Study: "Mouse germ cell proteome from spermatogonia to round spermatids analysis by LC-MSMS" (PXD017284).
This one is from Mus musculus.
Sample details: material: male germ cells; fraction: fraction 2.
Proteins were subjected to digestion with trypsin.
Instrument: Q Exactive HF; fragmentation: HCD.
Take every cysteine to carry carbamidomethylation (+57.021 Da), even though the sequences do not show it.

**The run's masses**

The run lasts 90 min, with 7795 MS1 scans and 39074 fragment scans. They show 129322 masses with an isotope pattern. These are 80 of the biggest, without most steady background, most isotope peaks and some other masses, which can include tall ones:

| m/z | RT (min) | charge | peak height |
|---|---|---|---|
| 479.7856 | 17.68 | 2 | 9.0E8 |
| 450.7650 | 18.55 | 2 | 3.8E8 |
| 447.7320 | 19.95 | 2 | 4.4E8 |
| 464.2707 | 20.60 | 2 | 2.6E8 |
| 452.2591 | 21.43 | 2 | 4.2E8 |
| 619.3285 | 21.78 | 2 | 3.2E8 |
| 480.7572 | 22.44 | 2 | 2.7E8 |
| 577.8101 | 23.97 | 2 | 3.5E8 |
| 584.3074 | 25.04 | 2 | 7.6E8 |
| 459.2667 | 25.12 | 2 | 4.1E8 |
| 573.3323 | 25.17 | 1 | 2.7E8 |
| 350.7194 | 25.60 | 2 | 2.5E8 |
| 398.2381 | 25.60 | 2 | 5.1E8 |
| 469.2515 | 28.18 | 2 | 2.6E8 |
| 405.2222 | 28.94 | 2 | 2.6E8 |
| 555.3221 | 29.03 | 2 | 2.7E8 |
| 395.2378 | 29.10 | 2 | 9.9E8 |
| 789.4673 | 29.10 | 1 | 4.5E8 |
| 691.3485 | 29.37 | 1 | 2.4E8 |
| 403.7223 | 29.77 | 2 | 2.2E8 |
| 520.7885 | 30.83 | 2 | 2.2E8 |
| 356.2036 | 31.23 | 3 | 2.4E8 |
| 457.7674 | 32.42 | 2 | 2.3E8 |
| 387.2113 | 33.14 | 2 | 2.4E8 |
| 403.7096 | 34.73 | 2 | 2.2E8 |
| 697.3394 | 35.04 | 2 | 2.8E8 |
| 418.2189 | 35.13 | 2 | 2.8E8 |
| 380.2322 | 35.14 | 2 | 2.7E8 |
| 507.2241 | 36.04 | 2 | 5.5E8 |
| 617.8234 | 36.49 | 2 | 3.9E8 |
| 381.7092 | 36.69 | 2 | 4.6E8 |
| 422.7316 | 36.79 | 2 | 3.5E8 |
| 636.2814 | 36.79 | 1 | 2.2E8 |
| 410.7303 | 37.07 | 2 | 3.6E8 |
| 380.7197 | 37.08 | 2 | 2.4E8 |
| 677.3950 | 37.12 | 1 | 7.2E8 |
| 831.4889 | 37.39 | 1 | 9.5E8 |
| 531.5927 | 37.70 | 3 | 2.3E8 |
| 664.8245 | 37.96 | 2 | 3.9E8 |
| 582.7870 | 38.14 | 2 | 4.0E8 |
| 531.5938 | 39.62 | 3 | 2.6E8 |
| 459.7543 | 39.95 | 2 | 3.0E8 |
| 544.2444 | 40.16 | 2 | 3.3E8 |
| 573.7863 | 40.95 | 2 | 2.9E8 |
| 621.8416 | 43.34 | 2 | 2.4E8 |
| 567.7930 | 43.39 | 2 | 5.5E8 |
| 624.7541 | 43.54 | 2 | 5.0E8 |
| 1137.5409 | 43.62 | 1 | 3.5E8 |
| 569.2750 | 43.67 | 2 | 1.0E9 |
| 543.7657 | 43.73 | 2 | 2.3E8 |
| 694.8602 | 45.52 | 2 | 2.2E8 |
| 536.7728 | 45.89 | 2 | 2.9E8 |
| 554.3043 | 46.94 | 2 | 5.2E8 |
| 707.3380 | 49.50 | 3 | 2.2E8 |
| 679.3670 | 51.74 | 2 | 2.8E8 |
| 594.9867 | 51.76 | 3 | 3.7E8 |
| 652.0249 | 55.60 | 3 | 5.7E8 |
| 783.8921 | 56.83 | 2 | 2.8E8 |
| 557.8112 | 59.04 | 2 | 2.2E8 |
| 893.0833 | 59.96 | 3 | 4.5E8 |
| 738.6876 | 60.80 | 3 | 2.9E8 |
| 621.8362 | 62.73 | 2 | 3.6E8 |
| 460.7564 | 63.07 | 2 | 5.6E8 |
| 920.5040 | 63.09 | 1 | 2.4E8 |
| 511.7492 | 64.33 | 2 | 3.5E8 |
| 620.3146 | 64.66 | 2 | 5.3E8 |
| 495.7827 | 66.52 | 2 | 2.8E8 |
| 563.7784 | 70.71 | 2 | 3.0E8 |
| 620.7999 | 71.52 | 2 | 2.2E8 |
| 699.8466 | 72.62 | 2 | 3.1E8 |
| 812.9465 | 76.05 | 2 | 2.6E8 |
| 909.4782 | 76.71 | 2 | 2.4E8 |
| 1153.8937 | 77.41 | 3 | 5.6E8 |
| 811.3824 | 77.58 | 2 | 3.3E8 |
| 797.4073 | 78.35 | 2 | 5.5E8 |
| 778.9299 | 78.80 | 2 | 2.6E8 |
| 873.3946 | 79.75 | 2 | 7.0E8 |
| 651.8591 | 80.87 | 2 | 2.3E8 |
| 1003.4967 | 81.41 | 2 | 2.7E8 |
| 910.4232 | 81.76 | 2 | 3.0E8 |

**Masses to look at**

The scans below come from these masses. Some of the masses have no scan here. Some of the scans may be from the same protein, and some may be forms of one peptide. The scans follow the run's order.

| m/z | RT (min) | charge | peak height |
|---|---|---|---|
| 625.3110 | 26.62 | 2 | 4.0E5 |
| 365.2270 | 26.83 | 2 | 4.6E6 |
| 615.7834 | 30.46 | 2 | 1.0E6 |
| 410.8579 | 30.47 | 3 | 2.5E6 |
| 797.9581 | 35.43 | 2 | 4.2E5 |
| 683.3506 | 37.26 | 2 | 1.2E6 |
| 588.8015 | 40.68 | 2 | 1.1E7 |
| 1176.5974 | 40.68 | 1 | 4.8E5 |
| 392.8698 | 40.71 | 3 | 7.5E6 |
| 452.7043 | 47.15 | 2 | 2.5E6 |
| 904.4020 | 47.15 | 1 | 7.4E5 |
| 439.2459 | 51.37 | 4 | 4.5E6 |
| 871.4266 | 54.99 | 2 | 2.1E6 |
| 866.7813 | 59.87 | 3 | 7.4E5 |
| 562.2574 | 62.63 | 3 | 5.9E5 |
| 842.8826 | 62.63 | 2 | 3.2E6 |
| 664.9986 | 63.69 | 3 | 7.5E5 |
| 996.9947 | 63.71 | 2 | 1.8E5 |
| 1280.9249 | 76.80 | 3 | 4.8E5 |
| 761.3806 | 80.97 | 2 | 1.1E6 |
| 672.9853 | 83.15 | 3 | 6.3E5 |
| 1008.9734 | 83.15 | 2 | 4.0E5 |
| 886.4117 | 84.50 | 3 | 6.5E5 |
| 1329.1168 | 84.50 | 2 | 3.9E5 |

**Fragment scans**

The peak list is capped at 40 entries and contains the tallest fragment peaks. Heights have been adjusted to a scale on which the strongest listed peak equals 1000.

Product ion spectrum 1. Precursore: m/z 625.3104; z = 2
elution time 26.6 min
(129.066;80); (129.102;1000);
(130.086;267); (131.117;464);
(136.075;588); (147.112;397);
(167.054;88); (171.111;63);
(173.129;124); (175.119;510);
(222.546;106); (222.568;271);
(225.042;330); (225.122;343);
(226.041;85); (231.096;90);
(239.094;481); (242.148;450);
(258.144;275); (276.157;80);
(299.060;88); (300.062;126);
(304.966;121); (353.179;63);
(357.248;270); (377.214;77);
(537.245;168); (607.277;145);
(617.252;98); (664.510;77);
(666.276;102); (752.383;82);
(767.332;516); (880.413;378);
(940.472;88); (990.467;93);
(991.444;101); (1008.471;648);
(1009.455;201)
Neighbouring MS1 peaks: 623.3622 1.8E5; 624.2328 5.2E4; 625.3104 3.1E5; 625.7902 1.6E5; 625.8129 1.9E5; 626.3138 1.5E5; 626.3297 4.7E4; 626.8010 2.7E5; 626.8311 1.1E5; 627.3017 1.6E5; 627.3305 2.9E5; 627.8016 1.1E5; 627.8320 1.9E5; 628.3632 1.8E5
Best hit: LQQLTECTTR (secure)
Interpreted peaks:
1008.47: y8
767.33: y6
175.12: y1
242.15: b2
880.41: y7
225.12: b2-NH3
537.25: y4
666.28: y5
991.44: y8-NH3
990.47: y8-H2O
377.21: y3
353.18: b3-NH3

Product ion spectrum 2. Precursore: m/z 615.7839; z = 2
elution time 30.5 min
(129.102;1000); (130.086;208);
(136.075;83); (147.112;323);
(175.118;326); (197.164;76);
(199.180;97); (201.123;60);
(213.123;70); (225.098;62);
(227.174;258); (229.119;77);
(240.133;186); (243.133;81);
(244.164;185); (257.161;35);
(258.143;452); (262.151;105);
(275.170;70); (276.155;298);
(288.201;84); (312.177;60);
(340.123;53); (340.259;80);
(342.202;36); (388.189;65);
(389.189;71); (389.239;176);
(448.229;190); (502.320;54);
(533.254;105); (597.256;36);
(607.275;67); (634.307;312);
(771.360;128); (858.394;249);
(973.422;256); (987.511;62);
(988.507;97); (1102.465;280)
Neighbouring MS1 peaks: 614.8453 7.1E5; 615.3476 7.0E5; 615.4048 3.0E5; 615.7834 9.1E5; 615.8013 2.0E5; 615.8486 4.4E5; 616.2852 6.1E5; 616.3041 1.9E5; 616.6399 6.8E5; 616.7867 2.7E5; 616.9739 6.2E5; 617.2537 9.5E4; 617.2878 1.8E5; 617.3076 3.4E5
Best hit: KEDSHWWSR (secure)
Interpreted peaks:
258.14: b2
175.12: y1
634.31: y4
1102.47: y8
973.42: y7
858.39: y6
448.23: y3
240.13: b2-H2O
771.36: y5
262.15: y2
607.28: prec-NH3 2+
340.12: internal DSH
597.26: b5

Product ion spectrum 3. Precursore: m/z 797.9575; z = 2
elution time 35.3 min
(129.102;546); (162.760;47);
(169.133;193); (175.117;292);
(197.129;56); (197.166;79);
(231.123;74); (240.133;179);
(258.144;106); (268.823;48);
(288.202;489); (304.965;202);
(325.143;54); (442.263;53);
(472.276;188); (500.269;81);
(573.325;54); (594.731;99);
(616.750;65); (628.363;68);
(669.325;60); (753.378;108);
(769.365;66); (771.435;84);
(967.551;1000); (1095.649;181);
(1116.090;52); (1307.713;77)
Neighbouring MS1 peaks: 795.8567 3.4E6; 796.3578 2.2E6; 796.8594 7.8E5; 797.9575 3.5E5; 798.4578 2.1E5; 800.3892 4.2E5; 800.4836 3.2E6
Best hit: KEEIKPVPVTADIR (probable)
Interpreted peaks:
967.55: y9
288.20: y2
175.12: y1
169.13: internal PV-CO
472.28: a4
1095.65: y10
240.13: b2-H2O
258.14: b2
771.44: y7
500.27: b4
1307.71: b12
628.36: b5
197.13: internal PV

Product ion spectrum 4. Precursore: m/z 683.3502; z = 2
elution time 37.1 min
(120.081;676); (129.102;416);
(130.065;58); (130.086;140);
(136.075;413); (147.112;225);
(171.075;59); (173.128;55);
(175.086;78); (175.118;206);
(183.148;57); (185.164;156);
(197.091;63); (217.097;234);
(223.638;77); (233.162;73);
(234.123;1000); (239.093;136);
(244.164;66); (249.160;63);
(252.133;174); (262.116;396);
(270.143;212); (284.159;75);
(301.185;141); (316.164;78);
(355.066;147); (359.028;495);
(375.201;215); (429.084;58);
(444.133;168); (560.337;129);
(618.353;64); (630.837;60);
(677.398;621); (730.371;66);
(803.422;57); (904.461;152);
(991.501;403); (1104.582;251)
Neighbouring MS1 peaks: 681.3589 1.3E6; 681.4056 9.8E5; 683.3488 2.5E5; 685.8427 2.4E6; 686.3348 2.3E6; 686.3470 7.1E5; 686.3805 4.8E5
Best hit: NFLSTNEGKLDK (secure)
Interpreted peaks:
234.12: a2
120.08: Imm-F
129.10: y1-H2O
262.12: b2
1104.58: b10
147.11: y1
375.20: b3
904.46: y8
130.09: y1-NH3
560.34: y5
803.42: y7

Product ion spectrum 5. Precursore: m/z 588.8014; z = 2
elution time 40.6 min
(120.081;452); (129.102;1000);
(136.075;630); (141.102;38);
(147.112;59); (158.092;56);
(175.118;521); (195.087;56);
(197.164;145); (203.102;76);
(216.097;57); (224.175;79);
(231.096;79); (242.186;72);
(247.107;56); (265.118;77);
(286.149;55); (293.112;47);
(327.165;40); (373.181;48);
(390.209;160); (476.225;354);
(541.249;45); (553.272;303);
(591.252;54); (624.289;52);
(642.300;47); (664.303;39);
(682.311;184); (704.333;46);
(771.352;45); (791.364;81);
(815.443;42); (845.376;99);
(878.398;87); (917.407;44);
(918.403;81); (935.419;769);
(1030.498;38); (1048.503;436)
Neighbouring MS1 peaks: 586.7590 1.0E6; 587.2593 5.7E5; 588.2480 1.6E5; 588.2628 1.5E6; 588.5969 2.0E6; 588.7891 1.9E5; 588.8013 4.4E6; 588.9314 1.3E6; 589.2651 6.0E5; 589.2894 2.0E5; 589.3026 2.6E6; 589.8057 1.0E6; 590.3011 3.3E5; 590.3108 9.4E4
Best hit: KLGSSLDWDR (secure)
Interpreted peaks:
935.42: y8
175.12: y1
1048.50: y9
476.23: y3
878.40: y7
791.36: y6
224.18: b2-H2O
242.19: b2
158.09: y1-NH3
591.25: y4
704.33: y5
917.41: y8-H2O
1030.50: y9-H2O

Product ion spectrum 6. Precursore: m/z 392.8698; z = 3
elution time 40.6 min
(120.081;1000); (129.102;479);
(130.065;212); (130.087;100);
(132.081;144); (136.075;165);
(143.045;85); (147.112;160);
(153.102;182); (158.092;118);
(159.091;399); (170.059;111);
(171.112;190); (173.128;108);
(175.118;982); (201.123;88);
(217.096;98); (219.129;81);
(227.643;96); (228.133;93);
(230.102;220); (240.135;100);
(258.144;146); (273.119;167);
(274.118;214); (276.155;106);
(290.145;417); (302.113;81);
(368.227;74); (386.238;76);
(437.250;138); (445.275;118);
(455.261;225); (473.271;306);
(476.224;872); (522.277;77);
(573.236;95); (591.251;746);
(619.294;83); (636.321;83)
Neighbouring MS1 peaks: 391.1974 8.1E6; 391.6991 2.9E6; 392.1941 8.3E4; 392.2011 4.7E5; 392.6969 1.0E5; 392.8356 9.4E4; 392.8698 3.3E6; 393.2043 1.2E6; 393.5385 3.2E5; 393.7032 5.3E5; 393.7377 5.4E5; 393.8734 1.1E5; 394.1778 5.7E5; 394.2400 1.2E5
The same neutral mass as scan 5, at another charge and at about the same time. Recurring here: scan 5's y1, y3 and y4.
Best hit: KLGSSLDWDR (secure)
Interpreted peaks:
175.12: y1
476.22: y3
591.25: y4
290.15: y2
159.09: Imm-W
473.27: b5
455.26: b5-H2O
230.10: y3-NH3 2+
274.12: internal DW-CO
171.11: internal LG
273.12: y2-NH3
258.14: internal LGS
445.28: a5
158.09: y1-NH3
173.13: internal SL-CO
240.14: internal LGS-H2O
573.24: y4-H2O
228.13: b5-H2O 2+
201.12: internal SL
302.11: internal DW
386.24: b4
368.23: b4-H2O

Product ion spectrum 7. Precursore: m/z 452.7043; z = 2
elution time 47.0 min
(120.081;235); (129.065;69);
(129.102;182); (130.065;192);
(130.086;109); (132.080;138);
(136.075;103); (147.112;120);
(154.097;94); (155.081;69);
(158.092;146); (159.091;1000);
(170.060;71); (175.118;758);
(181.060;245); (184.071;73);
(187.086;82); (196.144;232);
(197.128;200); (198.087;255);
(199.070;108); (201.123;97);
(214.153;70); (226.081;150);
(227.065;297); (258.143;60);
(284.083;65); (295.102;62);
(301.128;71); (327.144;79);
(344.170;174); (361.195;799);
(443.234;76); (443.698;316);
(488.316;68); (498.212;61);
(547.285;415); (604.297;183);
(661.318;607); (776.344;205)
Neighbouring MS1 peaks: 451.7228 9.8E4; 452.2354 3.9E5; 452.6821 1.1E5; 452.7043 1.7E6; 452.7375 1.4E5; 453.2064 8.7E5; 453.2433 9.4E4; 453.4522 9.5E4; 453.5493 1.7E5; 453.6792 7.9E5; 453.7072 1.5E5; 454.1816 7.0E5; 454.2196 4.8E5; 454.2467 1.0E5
Best hit: QDGGWWR (secure)
Interpreted peaks:
159.09: Imm-W
361.20: y2
175.12: y1
661.32: y5
443.70: prec-H2O 2+
227.07: b2-NH3
776.34: y6
604.30: y4
344.17: y2-NH3
226.08: b2-H2O
158.09: y1-NH3
301.13: internal GGW
284.08: b3-NH3

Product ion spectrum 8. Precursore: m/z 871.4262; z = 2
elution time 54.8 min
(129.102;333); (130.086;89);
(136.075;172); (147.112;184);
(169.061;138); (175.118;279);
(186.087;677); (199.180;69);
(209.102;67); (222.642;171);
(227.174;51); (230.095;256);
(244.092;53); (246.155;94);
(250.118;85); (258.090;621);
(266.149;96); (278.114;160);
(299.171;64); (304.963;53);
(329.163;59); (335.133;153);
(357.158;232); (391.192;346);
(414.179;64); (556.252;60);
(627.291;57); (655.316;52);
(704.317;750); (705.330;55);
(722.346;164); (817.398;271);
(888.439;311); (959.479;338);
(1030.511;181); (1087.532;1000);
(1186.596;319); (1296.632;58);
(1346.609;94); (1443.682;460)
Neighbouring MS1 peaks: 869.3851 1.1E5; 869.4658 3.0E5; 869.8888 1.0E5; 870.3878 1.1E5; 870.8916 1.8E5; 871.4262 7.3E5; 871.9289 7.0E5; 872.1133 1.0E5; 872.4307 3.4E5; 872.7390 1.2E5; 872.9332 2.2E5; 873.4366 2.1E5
Best hit: ANLPCVGAAALPTDSER (secure)
Interpreted peaks:
1087.53: y11
704.32: y6
186.09: b2
258.09: internal PC
1443.68: y14
391.19: y3
959.48: y9
1186.60: y12
888.44: y8
175.12: y1
817.40: y7
230.10: internal PC-CO
357.16: internal PCV
1030.51: y10
722.35: y14 2+
169.06: b2-NH3
414.18: internal PCVG
299.17: b3
556.25: b5
655.32: b6

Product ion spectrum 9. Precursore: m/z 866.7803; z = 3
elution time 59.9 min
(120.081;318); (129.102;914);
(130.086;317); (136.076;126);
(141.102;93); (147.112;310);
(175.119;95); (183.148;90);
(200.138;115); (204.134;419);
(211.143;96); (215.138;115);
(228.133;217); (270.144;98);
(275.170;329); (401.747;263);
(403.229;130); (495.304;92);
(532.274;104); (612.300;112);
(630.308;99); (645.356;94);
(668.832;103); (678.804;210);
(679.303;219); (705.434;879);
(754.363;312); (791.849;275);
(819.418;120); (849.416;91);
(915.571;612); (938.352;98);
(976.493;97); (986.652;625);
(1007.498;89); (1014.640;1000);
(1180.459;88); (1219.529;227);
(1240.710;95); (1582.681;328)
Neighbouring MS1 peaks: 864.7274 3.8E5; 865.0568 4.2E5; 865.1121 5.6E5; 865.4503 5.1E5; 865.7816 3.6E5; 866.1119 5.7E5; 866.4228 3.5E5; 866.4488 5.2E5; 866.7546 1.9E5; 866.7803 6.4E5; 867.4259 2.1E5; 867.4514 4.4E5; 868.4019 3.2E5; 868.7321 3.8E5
Best hit: RPQIPLPLVPEHSDDQELEQAGK as its M+2 isotope (secure)
Interpreted peaks:
1014.64: b9
129.10: y1-H2O
705.43: b6
986.65: a9
915.57: b8
204.13: y2
275.17: y3
1582.68: y14
130.09: y1-NH3
147.11: y1
791.85: y14 2+
401.75: b7 2+
1219.53: y11
679.30: y12 2+ isotope
678.80: y12 2+
403.23: y4
532.27: y5
976.49: b17 2+
211.14: internal IP
645.36: y6
495.30: b4
183.15: internal IP-CO

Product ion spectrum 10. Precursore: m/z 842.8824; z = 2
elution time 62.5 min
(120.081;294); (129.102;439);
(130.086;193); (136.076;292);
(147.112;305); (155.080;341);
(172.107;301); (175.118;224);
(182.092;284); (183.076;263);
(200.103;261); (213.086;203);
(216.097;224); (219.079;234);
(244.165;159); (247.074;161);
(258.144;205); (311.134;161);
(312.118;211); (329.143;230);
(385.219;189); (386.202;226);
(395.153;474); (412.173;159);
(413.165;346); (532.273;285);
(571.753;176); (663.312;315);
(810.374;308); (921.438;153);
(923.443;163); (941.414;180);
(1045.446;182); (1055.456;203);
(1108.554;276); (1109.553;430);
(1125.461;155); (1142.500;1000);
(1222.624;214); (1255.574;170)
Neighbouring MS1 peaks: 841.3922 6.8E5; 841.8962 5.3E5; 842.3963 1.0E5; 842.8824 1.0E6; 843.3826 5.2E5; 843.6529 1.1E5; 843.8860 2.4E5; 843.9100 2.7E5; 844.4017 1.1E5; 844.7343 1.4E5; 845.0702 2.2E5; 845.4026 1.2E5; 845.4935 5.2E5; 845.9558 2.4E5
Best hit: QAETLSNMFMEQQK (secure)
Interpreted peaks:
1142.50: y9
129.10: y1-H2O
413.17: b4-NH3
663.31: y5
810.37: y6
147.11: y1
172.11: a2
120.08: Imm-F
532.27: y4
182.09: b2-H2O
183.08: b2-NH3
200.10: b2
329.14: b3
386.20: y3-NH3
312.12: b3-NH3
258.14: y2-NH3
1055.46: y8
130.09: y1-NH3
385.22: y3-H2O
941.41: y7
571.75: y9 2+
1255.57: y10
311.13: b3-H2O
1125.46: y9-NH3

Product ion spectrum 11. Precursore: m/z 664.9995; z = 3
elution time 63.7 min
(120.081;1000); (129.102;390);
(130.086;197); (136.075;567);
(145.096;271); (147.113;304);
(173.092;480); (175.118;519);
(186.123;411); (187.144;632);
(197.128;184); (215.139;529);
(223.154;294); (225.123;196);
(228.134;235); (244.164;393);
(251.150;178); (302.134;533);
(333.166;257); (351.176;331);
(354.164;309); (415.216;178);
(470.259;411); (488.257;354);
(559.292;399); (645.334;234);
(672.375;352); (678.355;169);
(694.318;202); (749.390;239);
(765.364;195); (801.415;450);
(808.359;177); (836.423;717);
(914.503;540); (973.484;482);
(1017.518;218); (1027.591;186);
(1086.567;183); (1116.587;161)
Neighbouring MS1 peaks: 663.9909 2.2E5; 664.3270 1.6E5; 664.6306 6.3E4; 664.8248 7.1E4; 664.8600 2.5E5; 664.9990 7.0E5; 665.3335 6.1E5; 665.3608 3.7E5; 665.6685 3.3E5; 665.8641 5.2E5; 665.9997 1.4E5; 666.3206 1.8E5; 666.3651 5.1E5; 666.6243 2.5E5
Best hit: NVHIN(deam)DNVLHSAFEVGAR (probable); NVHINDN(deam)VLHSAFEVGAR (outside chance)
Interpreted peaks under the best match:
120.08: Imm-F
836.42: y8
175.12: y1
973.48: y9
186.12: a2
351.18: b3
333.17: b3-H2O
749.39: y7
228.13: internal VGA
694.32: b6
765.36: y14 2+
1086.57: y10
808.36: b7
678.36: y6

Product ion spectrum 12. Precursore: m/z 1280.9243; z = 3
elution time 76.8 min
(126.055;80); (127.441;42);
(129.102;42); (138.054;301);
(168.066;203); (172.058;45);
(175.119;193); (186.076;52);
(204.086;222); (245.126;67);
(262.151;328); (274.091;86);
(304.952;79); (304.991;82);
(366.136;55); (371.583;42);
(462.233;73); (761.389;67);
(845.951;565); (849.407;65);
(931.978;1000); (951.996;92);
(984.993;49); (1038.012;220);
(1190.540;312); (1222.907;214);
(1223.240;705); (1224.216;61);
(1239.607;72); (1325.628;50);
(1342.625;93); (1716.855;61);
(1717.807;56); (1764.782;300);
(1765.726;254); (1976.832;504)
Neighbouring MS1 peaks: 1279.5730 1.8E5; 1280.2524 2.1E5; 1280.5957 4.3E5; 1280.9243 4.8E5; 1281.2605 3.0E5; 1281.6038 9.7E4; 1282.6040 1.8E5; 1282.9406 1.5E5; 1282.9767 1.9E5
Best hit: GDPFAALSVRPSAQPRPDPDSWGEDNWEGLEAESR as its M+2 isotope (uncertain)
Interpreted peaks:
931.98: b18 2+
1223.24: y33 3+ isotope
1976.83: y17
262.15: y2
1190.54: y10
1038.01: b20 2+
1222.91: y33 3+
175.12: y1
462.23: y4
761.39: y7
245.13: y2-NH3

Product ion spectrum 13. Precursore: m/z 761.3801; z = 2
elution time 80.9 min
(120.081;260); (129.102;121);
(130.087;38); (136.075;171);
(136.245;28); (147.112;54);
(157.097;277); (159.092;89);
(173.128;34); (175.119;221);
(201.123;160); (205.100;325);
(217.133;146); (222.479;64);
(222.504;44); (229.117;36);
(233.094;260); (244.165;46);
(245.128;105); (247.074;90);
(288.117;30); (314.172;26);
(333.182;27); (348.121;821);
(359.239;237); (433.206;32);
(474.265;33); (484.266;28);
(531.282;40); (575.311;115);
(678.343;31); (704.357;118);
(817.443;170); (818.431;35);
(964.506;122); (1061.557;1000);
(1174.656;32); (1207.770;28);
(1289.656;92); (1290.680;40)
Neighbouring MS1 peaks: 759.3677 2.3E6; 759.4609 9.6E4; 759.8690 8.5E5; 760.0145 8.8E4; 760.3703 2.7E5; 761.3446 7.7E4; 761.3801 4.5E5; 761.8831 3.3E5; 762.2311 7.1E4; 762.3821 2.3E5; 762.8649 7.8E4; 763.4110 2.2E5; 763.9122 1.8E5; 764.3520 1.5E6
Best hit: TMDLPFLETN(deam)ALR (secure)
Interpreted peaks:
1061.56: y9
348.12: b3
205.10: a2
120.08: Imm-F
233.09: b2
359.24: y3
175.12: y1
817.44: y7
201.12: internal DL-CO
217.13: internal PF-CO
964.51: y8
704.36: y6
575.31: y5
245.13: internal PF
1289.66: y11
247.07: internal MD
531.28: y9 2+
229.12: internal DL
474.27: y4
288.12: internal TN(deam)A

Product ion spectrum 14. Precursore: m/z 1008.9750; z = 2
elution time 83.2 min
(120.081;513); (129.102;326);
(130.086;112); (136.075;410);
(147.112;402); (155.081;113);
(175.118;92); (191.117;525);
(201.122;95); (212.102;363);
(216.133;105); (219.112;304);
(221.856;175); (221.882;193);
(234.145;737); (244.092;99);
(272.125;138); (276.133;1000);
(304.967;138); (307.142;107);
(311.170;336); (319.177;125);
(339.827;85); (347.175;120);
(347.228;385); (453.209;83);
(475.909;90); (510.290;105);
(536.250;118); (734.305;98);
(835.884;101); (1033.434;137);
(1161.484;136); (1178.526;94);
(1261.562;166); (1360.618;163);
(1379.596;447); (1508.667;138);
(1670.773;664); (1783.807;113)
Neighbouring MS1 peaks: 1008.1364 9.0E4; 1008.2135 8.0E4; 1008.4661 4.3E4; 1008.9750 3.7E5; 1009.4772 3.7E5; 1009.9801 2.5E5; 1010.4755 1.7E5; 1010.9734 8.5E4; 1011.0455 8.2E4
Best hit: AFGAPNVVEDEIDQYLSK + a sodium ion in place of a proton (+21.982 Da) (site open) (probable)
Interpreted peaks:
276.13: b3
234.15: y2
1670.77: y14
191.12: a2
120.08: Imm-F
1379.60: b13
136.08: Imm-Y
147.11: y1
347.23: y3
212.10: internal PN
311.17: internal PNV
129.10: y1-H2O
219.11: b2
1261.56: y10
1360.62: y11
1783.81: b16
130.09: y1-NH3
216.13: y2-H2O
510.29: y4
244.09: internal DQ
201.12: internal LS

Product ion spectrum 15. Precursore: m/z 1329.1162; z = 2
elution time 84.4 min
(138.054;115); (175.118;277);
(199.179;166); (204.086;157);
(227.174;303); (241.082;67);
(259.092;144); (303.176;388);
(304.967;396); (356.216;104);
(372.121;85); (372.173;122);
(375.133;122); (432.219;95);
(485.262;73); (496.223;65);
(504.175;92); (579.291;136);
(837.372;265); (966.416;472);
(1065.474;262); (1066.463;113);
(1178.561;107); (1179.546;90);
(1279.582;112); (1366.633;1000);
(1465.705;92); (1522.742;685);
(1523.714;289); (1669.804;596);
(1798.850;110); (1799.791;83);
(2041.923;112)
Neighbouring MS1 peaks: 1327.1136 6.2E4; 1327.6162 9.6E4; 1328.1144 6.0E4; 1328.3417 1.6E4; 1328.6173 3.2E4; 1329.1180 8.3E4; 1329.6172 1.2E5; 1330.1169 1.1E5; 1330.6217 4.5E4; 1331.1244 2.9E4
Best hit: LLEEMDQEFGVSTLVEEEFEQR (secure)
Interpreted peaks:
1366.63: y11
1522.74: y13
1669.80: y14
966.42: y7
303.18: y2
227.17: b2
175.12: y1
837.37: y6
1065.47: y8
199.18: a2
259.09: internal EE
579.29: y4
375.13: internal MDQ
372.17: internal LEE
2041.92: y17
1798.85: y15
1178.56: y9
356.22: b3
432.22: y3
504.18: internal EMDQ
1465.71: y12
485.26: b4
241.08: internal EE-H2O

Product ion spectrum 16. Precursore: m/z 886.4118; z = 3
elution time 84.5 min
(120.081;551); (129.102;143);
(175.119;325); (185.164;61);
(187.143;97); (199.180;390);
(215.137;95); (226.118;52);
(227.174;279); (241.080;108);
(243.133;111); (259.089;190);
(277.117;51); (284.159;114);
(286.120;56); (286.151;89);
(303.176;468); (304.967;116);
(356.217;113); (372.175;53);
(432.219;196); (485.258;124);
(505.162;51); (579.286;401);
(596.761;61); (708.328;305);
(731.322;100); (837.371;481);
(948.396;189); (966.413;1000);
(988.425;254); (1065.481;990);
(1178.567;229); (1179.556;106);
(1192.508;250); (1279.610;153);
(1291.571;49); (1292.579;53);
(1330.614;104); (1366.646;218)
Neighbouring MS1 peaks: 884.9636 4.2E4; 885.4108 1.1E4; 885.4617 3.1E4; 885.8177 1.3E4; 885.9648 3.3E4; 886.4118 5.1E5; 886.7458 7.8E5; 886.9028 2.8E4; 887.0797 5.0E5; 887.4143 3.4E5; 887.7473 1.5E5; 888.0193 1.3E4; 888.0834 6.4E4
The same neutral mass as scan 15, in a different charge state and at about the same time. Recurring here: that scan's y2, y3, y4, y6, y7, y8, y9 and y11.
Best hit: LLEEMDQEFGVSTLVEEEFEQR (secure)
Interpreted peaks:
966.41: y7
1065.48: y8
120.08: Imm-F
837.37: y6
303.18: y2
579.29: y4
199.18: a2
175.12: y1
708.33: y5
227.17: b2
988.43: b8
1192.51: b10
1178.57: y9
1366.65: y11
432.22: y3
259.09: internal EE
948.40: y7-H2O
1279.61: y10
485.26: b4
356.22: b3
243.13: internal LE
241.08: internal EE-H2O
731.32: b6
187.14: internal TL-CO
215.14: internal TL
286.15: y2-NH3
372.18: internal LEE
1292.58: b11 isotope
277.12: internal EF
1291.57: b11

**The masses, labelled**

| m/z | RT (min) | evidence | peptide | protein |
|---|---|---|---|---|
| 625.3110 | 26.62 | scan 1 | LQQLTECTTR | Esco1 |
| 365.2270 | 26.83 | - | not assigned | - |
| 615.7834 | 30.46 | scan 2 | KEDSHWWSR | Afg3l2 |
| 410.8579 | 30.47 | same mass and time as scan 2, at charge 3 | KEDSHWWSR | Afg3l2 |
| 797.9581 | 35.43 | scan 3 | KEEIKPVPVTADIR | Esco1 |
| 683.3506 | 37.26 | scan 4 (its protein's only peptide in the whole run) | NFLSTNEGKLDK | Fmnl3 (rests on one peptide) |
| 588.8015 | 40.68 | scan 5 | KLGSSLDWDR | Vars1 |
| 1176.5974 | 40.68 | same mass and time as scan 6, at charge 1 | KLGSSLDWDR | Vars1 |
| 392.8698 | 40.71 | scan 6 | KLGSSLDWDR | Vars1 |
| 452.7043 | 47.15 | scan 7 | QDGGWWR | Plcg1 |
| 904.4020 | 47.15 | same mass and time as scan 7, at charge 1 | QDGGWWR | Plcg1 |
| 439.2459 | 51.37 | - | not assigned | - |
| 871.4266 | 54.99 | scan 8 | ANLPCVGAAALPTDSER | a variant or close relative of Atg4b |
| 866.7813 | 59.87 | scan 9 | RPQIPLPLVPEHSDDQELEQAGK as its M+2 isotope | Esco1 |
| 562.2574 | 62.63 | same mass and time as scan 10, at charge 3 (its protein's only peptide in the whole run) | QAETLSNMFMEQQK | Xlr3a (rests on one peptide) |
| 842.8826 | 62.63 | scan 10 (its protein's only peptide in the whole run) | QAETLSNMFMEQQK | Xlr3a (rests on one peptide) |
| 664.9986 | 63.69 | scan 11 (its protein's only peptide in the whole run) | NVHIN(deam)DNVLHSAFEVGAR (site uncertain) | Gfus (rests on one peptide) |
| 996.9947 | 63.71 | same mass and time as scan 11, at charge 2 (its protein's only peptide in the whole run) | NVHIN(deam)DNVLHSAFEVGAR (site uncertain) | Gfus (rests on one peptide) |
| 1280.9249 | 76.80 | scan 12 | GDPFAALSVRPSAQPRPDPDSWGEDNWEGLEAESR as its M+2 isotope (uncertain) | Scyl1, if the peptide is right |
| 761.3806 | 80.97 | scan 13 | TMDLPFLETN(deam)ALR | Plcg1 |
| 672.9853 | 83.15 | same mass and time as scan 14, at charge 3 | AFGAPNVVEDEIDQYLSK with a sodium ion in place of a proton (+21.982 Da) (unlocalised) | Nploc4 |
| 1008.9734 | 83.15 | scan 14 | AFGAPNVVEDEIDQYLSK plus a sodium ion in place of a proton (+21.982 Da), site not determined | Nploc4 |
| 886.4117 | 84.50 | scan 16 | LLEEMDQEFGVSTLVEEEFEQR | Sart1 |
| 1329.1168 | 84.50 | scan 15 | LLEEMDQEFGVSTLVEEEFEQR | Sart1 |

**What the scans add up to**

- Scans 1, 3 and 9: 3 peptides of N-acetyltransferase ESCO1 (Esco1, Q69Z69). These scans cover residues 125-134, 236-249 and 278-300 of its 843 residues.
- Scans 7 and 13: 2 peptides of 1-phosphatidylinositol 4,5-bisphosphate phosphodiesterase gamma-1 (Plcg1, Q62077). These scans cover residues 227-239 and 824-830 of its 1302 residues.